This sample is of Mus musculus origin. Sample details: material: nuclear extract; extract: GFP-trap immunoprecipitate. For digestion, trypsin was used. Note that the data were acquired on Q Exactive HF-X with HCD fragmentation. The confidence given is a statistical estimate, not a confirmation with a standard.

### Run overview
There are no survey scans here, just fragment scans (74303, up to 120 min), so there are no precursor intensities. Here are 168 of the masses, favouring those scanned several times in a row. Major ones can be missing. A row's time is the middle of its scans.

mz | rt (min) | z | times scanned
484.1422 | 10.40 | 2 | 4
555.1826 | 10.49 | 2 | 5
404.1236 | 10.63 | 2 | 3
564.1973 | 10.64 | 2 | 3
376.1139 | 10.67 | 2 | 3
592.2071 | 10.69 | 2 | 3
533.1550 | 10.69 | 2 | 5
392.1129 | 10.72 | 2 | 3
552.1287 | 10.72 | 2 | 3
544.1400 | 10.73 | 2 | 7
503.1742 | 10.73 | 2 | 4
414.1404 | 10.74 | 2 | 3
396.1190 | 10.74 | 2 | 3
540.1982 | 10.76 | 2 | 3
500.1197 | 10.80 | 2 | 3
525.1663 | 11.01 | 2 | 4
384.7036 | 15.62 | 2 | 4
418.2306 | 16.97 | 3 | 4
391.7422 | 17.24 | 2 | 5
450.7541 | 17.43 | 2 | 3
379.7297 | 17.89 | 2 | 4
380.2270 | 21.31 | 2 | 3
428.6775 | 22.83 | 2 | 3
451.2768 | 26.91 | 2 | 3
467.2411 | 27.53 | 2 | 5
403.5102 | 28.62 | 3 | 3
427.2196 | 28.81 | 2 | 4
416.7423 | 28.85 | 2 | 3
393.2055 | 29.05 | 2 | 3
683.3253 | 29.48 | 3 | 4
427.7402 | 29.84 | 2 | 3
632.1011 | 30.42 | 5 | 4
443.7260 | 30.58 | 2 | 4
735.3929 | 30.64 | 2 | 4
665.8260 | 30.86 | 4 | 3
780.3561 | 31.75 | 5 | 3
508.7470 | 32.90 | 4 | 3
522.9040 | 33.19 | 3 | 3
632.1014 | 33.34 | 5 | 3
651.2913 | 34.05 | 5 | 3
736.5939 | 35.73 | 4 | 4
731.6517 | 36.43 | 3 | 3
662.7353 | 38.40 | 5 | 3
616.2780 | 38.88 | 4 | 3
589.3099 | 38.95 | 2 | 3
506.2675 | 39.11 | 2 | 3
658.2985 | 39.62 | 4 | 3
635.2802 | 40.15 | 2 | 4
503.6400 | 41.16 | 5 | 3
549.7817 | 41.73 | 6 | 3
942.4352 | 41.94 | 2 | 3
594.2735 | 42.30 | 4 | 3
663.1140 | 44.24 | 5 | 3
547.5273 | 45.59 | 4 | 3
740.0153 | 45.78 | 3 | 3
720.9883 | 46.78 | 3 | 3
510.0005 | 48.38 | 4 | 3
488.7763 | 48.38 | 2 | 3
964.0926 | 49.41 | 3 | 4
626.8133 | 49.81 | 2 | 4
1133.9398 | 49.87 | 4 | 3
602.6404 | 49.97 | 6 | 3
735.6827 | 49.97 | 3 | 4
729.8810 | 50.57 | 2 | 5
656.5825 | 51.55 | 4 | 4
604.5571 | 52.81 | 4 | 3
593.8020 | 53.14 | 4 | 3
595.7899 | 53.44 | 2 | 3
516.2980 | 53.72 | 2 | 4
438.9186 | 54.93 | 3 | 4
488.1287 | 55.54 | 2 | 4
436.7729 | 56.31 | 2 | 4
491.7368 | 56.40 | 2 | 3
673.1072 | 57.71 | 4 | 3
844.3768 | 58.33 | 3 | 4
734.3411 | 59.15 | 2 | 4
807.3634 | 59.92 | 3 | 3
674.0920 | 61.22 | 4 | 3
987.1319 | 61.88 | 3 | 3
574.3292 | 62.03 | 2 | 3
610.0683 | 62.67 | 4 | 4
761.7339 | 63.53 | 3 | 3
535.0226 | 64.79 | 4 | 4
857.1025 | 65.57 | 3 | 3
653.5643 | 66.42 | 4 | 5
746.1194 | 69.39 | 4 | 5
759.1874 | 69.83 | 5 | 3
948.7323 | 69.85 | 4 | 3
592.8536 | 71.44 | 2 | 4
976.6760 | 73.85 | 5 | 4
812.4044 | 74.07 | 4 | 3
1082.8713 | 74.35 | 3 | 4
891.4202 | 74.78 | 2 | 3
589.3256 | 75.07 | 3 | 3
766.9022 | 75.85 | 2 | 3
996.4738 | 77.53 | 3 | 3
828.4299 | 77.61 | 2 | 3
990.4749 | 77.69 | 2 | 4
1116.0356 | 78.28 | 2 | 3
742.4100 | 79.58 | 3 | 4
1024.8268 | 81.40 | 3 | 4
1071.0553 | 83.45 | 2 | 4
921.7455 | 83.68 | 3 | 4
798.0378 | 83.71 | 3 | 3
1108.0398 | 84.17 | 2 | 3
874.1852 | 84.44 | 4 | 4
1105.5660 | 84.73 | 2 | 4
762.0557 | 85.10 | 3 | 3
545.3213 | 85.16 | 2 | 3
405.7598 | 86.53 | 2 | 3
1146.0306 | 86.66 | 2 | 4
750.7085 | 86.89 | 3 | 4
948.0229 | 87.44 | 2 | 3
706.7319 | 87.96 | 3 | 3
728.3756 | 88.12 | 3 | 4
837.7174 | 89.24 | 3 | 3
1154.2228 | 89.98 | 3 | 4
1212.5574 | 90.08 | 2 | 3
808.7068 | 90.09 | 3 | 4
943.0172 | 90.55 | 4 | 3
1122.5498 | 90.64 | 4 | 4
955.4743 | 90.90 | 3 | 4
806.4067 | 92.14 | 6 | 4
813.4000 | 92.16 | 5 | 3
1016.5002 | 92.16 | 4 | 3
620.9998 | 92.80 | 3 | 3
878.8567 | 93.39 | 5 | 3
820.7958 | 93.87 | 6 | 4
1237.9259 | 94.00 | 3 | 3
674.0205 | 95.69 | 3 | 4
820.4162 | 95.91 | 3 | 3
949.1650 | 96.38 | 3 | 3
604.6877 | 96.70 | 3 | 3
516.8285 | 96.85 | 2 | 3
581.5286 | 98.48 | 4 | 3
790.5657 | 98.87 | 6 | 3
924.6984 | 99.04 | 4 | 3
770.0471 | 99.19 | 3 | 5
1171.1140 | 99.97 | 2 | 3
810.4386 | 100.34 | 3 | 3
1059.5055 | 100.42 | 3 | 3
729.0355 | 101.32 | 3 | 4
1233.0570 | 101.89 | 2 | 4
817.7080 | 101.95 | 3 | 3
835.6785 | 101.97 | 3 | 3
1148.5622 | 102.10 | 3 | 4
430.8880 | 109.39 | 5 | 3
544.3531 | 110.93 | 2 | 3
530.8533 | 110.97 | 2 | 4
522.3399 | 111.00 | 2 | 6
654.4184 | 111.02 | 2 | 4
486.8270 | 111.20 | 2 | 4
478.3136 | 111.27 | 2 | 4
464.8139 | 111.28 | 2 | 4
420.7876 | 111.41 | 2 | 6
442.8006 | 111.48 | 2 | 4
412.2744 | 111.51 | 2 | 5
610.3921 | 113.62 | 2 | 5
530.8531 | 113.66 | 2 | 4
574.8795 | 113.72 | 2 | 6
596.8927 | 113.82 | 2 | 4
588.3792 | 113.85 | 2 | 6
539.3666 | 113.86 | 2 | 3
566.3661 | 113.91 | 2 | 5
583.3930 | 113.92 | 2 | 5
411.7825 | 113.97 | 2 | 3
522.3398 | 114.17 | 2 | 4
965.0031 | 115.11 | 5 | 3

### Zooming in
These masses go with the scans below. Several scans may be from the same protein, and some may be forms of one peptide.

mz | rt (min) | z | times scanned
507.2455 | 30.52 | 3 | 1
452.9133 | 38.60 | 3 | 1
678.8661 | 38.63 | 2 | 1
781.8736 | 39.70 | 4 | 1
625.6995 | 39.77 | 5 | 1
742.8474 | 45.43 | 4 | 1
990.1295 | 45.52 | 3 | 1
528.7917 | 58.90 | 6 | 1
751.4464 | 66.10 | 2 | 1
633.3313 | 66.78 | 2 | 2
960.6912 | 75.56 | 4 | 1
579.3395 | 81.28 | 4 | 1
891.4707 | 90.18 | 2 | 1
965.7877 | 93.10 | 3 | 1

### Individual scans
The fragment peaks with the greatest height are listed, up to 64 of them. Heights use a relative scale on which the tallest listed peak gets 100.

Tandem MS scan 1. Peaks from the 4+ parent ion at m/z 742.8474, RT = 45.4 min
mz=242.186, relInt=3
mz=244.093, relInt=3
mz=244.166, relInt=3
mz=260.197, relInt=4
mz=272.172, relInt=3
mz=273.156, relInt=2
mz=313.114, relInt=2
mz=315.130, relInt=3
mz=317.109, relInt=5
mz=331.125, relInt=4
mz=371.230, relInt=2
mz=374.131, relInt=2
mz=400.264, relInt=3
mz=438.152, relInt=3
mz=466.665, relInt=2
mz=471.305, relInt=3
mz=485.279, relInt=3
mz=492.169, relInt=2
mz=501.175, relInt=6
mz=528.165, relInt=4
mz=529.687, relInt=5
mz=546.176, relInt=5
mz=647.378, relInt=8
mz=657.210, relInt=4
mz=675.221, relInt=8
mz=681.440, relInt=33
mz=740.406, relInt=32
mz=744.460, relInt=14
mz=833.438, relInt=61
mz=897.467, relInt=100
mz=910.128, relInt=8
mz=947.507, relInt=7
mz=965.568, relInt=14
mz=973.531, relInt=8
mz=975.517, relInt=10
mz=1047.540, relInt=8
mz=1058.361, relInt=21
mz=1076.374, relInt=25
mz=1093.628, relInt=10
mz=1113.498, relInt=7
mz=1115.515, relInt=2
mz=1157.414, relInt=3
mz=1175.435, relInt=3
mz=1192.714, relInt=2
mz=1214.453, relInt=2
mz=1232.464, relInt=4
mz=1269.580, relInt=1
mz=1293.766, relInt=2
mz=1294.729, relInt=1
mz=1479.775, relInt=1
Annotated peaks: 244.093 -> internal-GEG; 244.166 -> y2; 315.130 -> internal-GAGE; 317.109 -> b4; 331.125 -> internal-EGSG; 374.131 -> b5; 400.264 -> y3; 471.305 -> y4; 528.165 -> b7-H2O; 546.176 -> b7; 647.378 -> y11++; 657.210 -> b8-H2O; 675.221 -> b8; 681.440 -> y6; 740.406 -> y13++; 833.438 -> y15++; 897.467 -> y17++; 965.568 -> y8; 975.517 -> y19++; 1047.540 -> y21++; 1058.361 -> b13-H2O; 1076.374 -> b13; 1093.628 -> y9; 1175.435 -> b14; 1214.453 -> b15-H2O; 1232.464 -> b15
Shortlist: {"SGGDGGDEAEGSGVGAGEGETVQHFPLARPK": 0.99}
From: Zinc finger and BTB domain containing 10 (Zbtb10, E9Q8X5)

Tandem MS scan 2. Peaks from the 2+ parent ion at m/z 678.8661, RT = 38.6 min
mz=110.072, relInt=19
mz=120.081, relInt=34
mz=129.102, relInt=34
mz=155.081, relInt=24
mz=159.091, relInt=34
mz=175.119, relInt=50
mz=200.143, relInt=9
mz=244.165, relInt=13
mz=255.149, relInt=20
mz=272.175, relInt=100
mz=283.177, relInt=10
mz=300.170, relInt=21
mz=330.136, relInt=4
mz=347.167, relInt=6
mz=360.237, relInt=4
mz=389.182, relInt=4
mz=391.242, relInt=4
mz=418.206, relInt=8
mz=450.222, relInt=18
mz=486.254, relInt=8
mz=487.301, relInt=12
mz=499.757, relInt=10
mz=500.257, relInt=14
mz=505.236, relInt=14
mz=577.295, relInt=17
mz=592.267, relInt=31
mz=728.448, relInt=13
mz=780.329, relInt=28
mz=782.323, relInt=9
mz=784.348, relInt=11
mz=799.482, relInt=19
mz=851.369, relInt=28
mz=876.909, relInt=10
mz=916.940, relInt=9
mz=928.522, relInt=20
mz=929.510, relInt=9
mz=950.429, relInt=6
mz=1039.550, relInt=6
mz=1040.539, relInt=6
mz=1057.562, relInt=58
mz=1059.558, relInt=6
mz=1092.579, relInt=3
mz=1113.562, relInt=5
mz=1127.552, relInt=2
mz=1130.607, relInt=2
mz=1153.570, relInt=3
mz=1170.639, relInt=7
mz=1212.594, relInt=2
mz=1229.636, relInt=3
Annotated peaks: 129.102 -> y1-H2O; 159.091 -> W immonium; 244.165 -> y2; 272.175 -> a2; 300.170 -> b2; 391.242 -> y7-H2O++; 487.301 -> y4; 728.448 -> y6; 799.482 -> y7; 928.522 -> y8; 1039.550 -> y9-H2O; 1040.539 -> y9-NH3; 1057.562 -> y9; 1113.562 -> b9; 1170.639 -> y10
Shortlist: {"WIEEAQLSRPK": 0.99}
From: Zinc finger protein ZIC 3 (Zic3, Q62521)

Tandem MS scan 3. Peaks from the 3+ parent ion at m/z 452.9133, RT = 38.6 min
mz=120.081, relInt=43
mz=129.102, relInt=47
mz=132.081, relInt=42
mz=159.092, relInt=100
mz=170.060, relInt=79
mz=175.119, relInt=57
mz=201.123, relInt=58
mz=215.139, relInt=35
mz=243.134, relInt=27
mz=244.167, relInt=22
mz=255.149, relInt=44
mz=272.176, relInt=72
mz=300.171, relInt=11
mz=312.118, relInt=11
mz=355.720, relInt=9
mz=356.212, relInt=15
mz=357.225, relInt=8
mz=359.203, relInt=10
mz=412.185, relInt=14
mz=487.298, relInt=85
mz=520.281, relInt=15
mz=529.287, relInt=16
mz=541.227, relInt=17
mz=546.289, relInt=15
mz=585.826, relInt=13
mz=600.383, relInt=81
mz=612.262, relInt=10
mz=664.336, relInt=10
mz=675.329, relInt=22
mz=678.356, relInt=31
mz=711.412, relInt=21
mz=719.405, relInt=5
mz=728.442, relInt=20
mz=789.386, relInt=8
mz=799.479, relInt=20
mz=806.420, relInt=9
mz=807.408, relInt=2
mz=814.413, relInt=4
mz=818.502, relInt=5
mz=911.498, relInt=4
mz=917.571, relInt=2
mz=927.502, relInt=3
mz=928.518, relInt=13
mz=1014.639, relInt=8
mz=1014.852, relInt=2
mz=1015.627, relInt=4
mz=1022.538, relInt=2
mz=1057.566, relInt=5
Same neutral mass as scan 2, at another charge and at about the same time. Recurring here: scan 2's b2, y2, y4, y6, y7, y8 and y9.
Annotated peaks: 129.102 -> y1-H2O; 159.092 -> W immonium; 201.123 -> internal-LS; 215.139 -> internal-IE-CO; 243.134 -> internal-IE; 244.167 -> y2; 272.176 -> a2; 300.171 -> b2; 355.720 -> y6-H2O++; 356.212 -> y6-NH3++; 357.225 -> internal-LSR; 487.298 -> y4; 520.281 -> y9-H2O++; 529.287 -> y9++; 585.826 -> y10++; 600.383 -> y5; 711.412 -> y6-NH3; 728.442 -> y6; 799.479 -> y7; 911.498 -> y8-NH3; 928.518 -> y8; 1057.566 -> y9
Shortlist: {"WIEEAQLSRPK": 0.99}
From: Zinc finger protein ZIC 3 (Zic3, Q62521)

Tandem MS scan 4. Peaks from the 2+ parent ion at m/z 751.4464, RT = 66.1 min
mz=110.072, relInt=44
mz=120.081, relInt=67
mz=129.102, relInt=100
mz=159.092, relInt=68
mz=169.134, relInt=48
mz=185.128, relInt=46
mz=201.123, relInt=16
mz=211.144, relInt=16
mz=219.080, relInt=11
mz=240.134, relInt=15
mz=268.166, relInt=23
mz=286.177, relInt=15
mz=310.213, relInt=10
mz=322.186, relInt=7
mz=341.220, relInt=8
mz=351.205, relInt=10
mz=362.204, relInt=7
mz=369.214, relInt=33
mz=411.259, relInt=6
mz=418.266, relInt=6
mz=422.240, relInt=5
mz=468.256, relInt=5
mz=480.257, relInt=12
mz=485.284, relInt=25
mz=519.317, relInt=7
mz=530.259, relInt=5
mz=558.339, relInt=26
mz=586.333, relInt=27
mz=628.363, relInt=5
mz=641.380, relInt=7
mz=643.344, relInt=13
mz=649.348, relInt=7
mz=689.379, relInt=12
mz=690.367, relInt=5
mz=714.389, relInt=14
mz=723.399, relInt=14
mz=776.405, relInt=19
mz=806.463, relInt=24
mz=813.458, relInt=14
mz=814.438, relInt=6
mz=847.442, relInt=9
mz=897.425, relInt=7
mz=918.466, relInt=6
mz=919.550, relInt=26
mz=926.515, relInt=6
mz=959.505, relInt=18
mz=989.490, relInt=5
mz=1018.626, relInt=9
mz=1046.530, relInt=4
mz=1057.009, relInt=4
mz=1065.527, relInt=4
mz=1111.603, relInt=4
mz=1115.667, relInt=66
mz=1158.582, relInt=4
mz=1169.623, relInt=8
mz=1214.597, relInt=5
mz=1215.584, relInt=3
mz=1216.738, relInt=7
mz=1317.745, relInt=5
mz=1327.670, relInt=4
Annotated peaks: 129.102 -> y1-H2O; 185.128 -> b2; 201.123 -> y2-NH3; 268.166 -> b3-H2O; 286.177 -> b3; 310.213 -> internal-PVI; 369.214 -> b4-H2O; 411.259 -> internal-TPVI; 418.266 -> y4; 519.317 -> y5; 558.339 -> y11++; 806.463 -> y8; 919.550 -> y9; 1018.626 -> y10; 1115.667 -> y11
Shortlist: {"IATTPVITSVTSLAK": 0.99}
From: Zinc finger, MYM-type 6 (Zmym6, Q8BS54)

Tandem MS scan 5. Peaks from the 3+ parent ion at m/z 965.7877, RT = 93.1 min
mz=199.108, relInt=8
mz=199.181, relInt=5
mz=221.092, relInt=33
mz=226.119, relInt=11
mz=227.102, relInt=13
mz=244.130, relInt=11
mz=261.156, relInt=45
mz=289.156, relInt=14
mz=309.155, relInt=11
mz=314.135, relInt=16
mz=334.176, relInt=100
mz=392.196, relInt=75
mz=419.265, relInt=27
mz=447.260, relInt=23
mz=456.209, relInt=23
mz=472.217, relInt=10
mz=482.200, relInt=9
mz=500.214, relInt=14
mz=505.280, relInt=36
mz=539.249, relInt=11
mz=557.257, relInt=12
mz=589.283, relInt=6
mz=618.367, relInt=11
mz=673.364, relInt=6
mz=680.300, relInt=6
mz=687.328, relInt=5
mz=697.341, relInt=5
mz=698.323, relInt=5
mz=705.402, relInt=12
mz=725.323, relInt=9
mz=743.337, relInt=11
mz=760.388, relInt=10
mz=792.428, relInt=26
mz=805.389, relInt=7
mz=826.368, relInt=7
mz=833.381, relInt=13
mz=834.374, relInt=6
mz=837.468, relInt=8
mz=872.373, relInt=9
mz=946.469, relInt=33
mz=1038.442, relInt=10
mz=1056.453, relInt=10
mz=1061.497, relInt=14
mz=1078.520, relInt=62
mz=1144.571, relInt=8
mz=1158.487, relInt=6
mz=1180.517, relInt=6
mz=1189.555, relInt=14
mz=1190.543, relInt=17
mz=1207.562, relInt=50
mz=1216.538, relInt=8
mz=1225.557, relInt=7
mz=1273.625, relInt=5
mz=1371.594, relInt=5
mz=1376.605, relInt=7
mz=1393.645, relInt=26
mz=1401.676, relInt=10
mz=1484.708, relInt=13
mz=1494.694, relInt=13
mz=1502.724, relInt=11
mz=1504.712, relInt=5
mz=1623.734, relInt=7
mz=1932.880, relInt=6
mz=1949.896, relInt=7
Annotated peaks: 199.108 -> internal-PT; 221.092 -> b2; 227.102 -> internal-PE; 244.130 -> y2-NH3; 261.156 -> y2; 314.135 -> internal-PES; 334.176 -> b3; 392.196 -> y3; 419.265 -> a4; 447.260 -> b4; 456.209 -> internal-PTQE; 472.217 -> internal-SWPT; 500.214 -> internal-PESW; 505.280 -> y4; 557.257 -> internal-PTQET; 618.367 -> y5; 705.402 -> y6; 743.337 -> internal-PTQETW; 760.388 -> b7; 792.428 -> y7; 946.469 -> b8; 1061.497 -> y10-NH3; 1078.520 -> y10; 1144.571 -> b10; 1189.555 -> y11-H2O; 1190.543 -> y11-NH3; 1207.562 -> y11; 1216.538 -> y21-NH3++; 1393.645 -> y12; 1401.676 -> b12; 1484.708 -> b13-H2O; 1494.694 -> y13; 1502.724 -> b13; 1623.734 -> y14; 1932.880 -> y17-NH3; 1949.896 -> y17
Shortlist: {"YGLLPESWPTQETWENGDSSLIMNK": 0.99}
From: Zinc finger and BTB domain containing 10 (Zbtb10, E9Q8X5)

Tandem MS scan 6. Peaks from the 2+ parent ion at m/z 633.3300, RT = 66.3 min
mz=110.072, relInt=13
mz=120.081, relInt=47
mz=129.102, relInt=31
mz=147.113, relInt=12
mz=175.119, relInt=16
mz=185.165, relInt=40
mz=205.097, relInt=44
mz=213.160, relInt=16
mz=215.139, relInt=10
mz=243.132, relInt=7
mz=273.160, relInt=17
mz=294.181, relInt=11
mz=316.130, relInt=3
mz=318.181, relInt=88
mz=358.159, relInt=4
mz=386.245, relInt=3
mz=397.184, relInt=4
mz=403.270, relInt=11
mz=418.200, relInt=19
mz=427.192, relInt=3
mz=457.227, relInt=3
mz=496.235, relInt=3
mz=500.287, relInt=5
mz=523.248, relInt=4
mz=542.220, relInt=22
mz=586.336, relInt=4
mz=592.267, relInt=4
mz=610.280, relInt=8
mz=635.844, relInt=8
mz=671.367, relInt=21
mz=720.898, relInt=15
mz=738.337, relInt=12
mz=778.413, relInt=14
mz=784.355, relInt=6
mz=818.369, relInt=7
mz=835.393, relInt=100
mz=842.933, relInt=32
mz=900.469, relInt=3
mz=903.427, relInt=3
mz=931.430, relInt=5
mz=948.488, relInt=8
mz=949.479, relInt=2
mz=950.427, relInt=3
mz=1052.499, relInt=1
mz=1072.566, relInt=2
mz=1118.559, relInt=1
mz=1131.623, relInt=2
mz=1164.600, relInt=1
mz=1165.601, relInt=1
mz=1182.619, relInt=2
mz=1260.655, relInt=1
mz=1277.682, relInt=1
Annotated peaks: 120.081 -> F immonium; 129.102 -> y1-H2O; 147.113 -> y1; 205.097 -> b2; 294.181 -> y2; 318.181 -> b3; 418.200 -> y8++; 427.192 -> internal-PGASN; 523.248 -> y4; 542.220 -> internal-PGASND; 592.267 -> y5-H2O; 610.280 -> y5; 738.337 -> y7; 818.369 -> y8-NH3; 835.393 -> y8
Shortlist: {"FGLLPGASNDFK": 0.99}
From: Zinc finger and BTB domain containing 10 (Zbtb10, E9Q8X5)

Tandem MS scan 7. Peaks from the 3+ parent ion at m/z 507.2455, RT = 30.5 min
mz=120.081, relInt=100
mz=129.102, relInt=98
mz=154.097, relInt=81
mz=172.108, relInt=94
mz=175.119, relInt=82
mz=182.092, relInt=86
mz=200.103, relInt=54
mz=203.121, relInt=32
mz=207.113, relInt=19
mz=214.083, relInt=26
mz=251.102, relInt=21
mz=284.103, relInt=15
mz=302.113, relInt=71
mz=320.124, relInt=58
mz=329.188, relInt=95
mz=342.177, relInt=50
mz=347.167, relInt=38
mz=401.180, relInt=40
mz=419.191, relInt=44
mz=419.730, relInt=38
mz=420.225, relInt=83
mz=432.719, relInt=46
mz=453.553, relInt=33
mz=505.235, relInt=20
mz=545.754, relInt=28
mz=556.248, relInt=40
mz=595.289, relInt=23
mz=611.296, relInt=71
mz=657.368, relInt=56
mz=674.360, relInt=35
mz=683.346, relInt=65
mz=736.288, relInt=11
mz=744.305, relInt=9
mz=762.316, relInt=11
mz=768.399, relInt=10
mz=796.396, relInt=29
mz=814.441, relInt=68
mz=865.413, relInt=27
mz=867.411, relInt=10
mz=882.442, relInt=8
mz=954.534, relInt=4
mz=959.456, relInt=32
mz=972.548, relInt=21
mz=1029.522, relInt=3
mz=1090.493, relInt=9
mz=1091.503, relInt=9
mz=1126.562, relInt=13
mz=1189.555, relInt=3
Annotated peaks: 175.119 -> y1; 214.083 -> b3-H2O; 545.754 -> y8++; 595.289 -> y9++; 796.396 -> y6; 959.456 -> y7; 1090.493 -> y8; 1091.503 -> y8 M+1; 1189.555 -> y9
Shortlist: {"GSSVVMYSNEKYR": 0.90}
From: Sphingosine-1-phosphate lyase 1 (Sgpl1, Q8R0X7)

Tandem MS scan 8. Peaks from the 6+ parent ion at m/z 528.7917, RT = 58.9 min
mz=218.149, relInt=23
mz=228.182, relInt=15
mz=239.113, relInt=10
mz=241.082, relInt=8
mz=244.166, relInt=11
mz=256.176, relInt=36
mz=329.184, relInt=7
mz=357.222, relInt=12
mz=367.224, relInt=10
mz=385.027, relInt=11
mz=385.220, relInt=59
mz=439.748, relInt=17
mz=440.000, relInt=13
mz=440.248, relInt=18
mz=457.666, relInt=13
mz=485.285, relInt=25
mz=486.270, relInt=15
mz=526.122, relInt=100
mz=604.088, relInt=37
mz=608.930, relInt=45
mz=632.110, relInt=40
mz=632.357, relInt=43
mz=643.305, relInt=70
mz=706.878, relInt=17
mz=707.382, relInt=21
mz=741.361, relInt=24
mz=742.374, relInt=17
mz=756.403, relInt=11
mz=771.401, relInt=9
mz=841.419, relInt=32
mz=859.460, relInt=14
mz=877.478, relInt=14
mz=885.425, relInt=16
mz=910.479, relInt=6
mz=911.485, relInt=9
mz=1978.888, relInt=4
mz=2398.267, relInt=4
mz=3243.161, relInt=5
Annotated peaks: -
Shortlist: no reliable match

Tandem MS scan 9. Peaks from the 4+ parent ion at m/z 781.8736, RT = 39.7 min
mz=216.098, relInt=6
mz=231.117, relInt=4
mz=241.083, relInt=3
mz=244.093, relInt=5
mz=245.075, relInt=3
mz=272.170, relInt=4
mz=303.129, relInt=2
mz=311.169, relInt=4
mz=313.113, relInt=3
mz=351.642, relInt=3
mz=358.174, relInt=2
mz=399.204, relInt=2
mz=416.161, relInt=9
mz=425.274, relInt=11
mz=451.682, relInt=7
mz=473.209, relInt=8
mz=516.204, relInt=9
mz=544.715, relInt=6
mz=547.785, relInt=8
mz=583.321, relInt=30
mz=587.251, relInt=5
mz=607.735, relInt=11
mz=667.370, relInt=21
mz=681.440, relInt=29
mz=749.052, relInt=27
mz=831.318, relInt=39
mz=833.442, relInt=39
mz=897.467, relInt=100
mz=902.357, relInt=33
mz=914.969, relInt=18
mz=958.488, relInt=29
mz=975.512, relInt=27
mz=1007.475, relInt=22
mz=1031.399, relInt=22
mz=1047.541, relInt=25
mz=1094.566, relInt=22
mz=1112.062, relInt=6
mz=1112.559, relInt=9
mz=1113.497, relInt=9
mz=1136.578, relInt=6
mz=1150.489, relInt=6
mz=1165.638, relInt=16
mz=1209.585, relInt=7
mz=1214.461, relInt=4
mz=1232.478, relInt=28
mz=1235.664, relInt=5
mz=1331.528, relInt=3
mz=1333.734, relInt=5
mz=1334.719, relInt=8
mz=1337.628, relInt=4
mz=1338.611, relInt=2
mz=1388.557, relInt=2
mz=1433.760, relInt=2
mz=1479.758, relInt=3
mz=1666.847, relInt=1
Compared with scan 1, the neutral mass is about 156.10 Da heavier. Shared peaks include that scan's y6, y15++, y17++, y19++ and y21++. Shifted by that mass: that scan's b4 to 473.209 (b5 here), b8 to 831.318 (b9 here), b13 to 1232.478 (b14 here), b15 to 1388.557 (b16 here).
Annotated peaks: 244.093 -> internal-GEG; 245.075 -> internal-DE; 351.642 -> b8++; 416.161 -> b9++; 451.682 -> b10++; 473.209 -> b5; 516.204 -> b11++; 544.715 -> b12++; 587.251 -> b7; 607.735 -> b14-H2O++; 681.440 -> y6; 831.318 -> b9; 833.442 -> y15++; 897.467 -> y17++; 902.357 -> b10; 975.512 -> y19++; 1031.399 -> b11; 1047.541 -> y21++; 1112.062 -> y22++; 1112.559 -> y22++ M+1; 1214.461 -> b14-H2O; 1232.478 -> b14; 1388.557 -> b16
Shortlist: {"RSGGDGGDEAEGSGVGAGEGETVQHFPLARPK": 0.90}
From: Zinc finger and BTB domain containing 10 (Zbtb10, E9Q8X5)

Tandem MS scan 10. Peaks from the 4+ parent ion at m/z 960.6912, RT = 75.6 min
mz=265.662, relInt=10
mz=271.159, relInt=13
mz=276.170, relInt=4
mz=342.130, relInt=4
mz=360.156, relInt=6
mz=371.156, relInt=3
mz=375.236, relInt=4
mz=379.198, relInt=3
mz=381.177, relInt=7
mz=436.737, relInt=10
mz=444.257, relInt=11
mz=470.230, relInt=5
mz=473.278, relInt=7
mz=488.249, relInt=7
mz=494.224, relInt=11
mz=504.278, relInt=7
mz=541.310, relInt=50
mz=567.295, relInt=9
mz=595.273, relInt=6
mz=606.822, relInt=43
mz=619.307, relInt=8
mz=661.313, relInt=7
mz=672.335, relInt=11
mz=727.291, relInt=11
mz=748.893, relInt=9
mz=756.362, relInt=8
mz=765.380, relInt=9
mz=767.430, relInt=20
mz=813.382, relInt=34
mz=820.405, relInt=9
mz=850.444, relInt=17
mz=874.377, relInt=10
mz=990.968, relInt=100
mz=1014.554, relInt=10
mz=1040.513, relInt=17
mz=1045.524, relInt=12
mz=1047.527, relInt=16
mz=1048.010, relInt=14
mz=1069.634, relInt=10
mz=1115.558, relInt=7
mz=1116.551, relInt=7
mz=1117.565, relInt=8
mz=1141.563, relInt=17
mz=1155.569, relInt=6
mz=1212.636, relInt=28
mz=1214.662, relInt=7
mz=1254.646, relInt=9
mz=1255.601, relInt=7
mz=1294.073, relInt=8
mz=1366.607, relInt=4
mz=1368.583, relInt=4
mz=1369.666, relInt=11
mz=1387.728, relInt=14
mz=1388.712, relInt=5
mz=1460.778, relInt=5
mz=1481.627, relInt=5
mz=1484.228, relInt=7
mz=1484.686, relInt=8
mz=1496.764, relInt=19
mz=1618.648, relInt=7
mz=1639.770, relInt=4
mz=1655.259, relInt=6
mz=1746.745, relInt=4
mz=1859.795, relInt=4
Annotated peaks: -
Shortlist: unidentified

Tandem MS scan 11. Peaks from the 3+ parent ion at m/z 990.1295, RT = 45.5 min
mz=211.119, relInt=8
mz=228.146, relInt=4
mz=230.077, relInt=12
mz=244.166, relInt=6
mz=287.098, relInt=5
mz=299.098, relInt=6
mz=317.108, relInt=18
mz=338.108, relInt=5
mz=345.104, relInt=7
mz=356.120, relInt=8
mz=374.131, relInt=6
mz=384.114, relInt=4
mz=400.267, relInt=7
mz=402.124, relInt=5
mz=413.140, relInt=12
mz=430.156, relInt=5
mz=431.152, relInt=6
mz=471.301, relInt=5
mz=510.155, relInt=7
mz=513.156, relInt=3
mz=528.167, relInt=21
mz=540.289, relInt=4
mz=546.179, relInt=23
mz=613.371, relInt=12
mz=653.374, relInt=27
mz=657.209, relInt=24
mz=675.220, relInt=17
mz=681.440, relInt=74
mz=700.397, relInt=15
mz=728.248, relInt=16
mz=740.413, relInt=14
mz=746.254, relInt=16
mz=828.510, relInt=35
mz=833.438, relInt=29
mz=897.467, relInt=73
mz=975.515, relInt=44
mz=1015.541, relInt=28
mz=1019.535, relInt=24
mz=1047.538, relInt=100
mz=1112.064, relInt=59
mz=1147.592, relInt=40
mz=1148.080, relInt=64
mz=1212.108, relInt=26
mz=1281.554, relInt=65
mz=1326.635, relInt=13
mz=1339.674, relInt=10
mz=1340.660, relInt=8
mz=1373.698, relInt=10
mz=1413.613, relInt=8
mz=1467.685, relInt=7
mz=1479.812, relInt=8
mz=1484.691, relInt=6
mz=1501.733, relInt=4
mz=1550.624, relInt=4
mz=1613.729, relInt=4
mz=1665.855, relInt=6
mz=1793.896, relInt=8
The same neutral mass as scan 1, at another charge and at about the same time. The peaks in common include scan 1's y3, y4, y6, y13++, y15++, y17++, y19++ and y21++.
Annotated peaks: 228.146 -> internal-AR; 230.077 -> internal-GGD; 244.166 -> y2; 287.098 -> internal-GGDG; 299.098 -> b4-H2O; 317.108 -> b4; 345.104 -> internal-DGGD; 356.120 -> b5-H2O; 374.131 -> b5; 400.267 -> y3; 413.140 -> b6-H2O; 431.152 -> b6; 471.301 -> y4; 528.167 -> b7-H2O; 546.179 -> b7; 657.209 -> b8-H2O; 675.220 -> b8; 681.440 -> y6; 728.248 -> b9-H2O; 740.413 -> y13++; 746.254 -> b9; 828.510 -> y7; 833.438 -> y15++; 897.467 -> y17++; 975.515 -> y19++; 1047.538 -> y21++; 1112.064 -> y22++; 1147.592 -> y23++; 1212.108 -> y24++; 1326.635 -> y27++; 1479.812 -> y13; 1484.691 -> parent++; 1665.855 -> y15
Shortlist: {"SGGDGGDEAEGSGVGAGEGETVQHFPLARPK": 0.99}
From: Zinc finger and BTB domain containing 10 (Zbtb10, E9Q8X5)

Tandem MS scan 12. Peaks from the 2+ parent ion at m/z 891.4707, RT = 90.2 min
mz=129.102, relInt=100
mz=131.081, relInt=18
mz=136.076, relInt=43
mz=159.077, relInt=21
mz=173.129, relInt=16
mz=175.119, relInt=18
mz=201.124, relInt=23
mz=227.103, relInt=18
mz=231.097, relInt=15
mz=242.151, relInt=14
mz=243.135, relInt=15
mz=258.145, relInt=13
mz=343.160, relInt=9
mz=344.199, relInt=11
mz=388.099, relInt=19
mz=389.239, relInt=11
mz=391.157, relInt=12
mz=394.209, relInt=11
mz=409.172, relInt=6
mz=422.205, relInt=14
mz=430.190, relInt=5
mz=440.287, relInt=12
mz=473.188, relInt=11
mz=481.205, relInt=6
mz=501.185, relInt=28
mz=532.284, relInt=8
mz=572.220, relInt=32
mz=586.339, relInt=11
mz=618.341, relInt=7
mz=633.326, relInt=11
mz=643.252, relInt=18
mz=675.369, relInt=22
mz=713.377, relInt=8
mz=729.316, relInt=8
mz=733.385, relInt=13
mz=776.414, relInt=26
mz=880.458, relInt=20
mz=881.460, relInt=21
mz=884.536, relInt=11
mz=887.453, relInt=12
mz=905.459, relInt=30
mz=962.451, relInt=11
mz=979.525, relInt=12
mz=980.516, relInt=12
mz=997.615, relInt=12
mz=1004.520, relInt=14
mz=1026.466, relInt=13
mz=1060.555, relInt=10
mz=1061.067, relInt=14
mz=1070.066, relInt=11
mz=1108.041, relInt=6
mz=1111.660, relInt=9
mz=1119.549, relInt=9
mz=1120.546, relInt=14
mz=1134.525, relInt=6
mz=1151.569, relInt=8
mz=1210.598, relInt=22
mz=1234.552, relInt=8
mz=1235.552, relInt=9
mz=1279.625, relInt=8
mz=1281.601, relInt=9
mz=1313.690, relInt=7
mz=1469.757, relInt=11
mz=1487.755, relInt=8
Annotated peaks: 136.076 -> Y immonium; 440.287 -> b4; 884.536 -> b8; 997.615 -> b9; 1111.660 -> b10; 1313.690 -> b12; 1469.757 -> b14-H2O; 1487.755 -> b14
Shortlist: {"KLPTPFSLLNSDSSLY": 0.90}
From: Rhophilin-2 (Rhpn2, Q8BWR8)
Further peaks fit a co-eluting peptide: SASYKPVFVTEITDDLHFYVQDVETGTQLEK (4+), giving 159.077 -> b2; 389.239 -> y3; 409.172 -> b4; 675.369 -> y6; 733.385 -> b7; 776.414 -> y7; 880.458 -> b8; 905.459 -> y8; 979.525 -> b9; 1119.549 -> y10

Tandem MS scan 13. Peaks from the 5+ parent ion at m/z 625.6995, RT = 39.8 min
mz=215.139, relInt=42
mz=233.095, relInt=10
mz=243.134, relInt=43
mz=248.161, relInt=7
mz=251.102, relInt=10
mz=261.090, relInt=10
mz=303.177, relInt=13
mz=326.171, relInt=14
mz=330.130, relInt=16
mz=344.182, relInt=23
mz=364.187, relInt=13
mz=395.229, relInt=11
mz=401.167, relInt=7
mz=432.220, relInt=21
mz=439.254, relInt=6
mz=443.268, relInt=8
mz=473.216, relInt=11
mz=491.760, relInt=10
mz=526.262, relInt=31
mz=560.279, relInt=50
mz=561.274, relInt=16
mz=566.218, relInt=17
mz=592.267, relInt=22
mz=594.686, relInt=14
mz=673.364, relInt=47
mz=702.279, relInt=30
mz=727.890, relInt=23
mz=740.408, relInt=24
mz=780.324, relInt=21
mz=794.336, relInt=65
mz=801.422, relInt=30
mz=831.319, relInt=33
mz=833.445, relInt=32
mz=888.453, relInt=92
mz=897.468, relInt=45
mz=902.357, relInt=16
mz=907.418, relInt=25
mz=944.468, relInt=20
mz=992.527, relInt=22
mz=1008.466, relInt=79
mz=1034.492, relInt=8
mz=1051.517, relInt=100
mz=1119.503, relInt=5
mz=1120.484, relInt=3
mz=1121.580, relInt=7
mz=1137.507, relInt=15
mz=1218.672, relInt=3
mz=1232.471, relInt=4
The same neutral mass as scan 9, in a different charge state and at about the same time. Shared peaks include scan 9's b5, b9, b10, b14, y15++ and y17++.
Annotated peaks: 330.130 -> internal-EAE; 473.216 -> b5; 702.279 -> b8; 740.408 -> y13++; 831.319 -> b9; 833.445 -> y15++; 888.453 -> y17-H2O++; 897.468 -> y17++; 902.357 -> b10; 1232.471 -> b14
Shortlist: {"RSGGDGGDEAEGSGVGAGEGETVQHFPLARPK": 0.90}
From: Zinc finger and BTB domain containing 10 (Zbtb10, E9Q8X5)

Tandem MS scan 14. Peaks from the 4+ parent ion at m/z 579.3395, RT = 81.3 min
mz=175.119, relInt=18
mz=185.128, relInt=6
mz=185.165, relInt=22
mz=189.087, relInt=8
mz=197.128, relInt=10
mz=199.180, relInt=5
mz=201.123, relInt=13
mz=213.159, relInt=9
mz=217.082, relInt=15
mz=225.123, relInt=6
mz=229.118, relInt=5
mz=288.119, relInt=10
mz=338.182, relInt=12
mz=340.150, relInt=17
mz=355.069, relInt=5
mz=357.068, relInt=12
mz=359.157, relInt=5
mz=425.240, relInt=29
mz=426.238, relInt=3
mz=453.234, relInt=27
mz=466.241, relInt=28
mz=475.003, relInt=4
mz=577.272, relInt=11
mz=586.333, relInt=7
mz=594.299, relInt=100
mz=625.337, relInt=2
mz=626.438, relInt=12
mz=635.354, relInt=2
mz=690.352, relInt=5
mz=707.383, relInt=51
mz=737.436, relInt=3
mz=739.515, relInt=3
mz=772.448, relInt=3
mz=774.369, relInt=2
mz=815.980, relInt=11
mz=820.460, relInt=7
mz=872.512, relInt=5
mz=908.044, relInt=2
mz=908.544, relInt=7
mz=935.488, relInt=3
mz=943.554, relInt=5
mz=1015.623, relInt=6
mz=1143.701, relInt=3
Annotated peaks: 175.119 -> y1; 185.165 -> a2; 213.159 -> b2; 626.438 -> y5; 739.515 -> y6; 815.980 -> y14++; 872.512 -> y15++; 908.044 -> y16++; 943.554 -> y17++; 1015.623 -> y8
Shortlist: {"VLSEAAISASLEKFEIPLKIR": 0.90}
From: Fatty acid CoA ligase Acsl3 (Acsl3, Q9CZW4)

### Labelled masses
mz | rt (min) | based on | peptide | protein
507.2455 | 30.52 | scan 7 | GSSVVMYSNEKYR | Sgpl1
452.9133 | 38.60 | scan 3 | WIEEAQLSRPK | Zic3
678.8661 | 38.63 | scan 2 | WIEEAQLSRPK | Zic3
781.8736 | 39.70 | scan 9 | RSGGDGGDEAEGSGVGAGEGETVQHFPLARPK | Zbtb10
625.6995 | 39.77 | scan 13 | RSGGDGGDEAEGSGVGAGEGETVQHFPLARPK | Zbtb10
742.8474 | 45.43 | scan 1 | SGGDGGDEAEGSGVGAGEGETVQHFPLARPK | Zbtb10
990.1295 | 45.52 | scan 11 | SGGDGGDEAEGSGVGAGEGETVQHFPLARPK | Zbtb10
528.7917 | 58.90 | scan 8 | no label | -
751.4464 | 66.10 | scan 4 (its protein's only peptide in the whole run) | IATTPVITSVTSLAK | Zmym6 (rests on one peptide)
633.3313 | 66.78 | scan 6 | FGLLPGASNDFK | Zbtb10
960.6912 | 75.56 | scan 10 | no label | -
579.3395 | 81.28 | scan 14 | VLSEAAISASLEKFEIPLKIR | Acsl3
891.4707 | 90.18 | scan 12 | KLPTPFSLLNSDSSLY | Rhpn2
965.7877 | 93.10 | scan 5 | YGLLPESWPTQETWENGDSSLIMNK | Zbtb10

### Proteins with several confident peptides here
- Scans 1, 5, 6, 9, 11 and 13: 4 peptides of Zinc finger and BTB domain containing 10 (Zbtb10, E9Q8X5). These scans cover residues 202-233 and 677-713 of its 861 residues.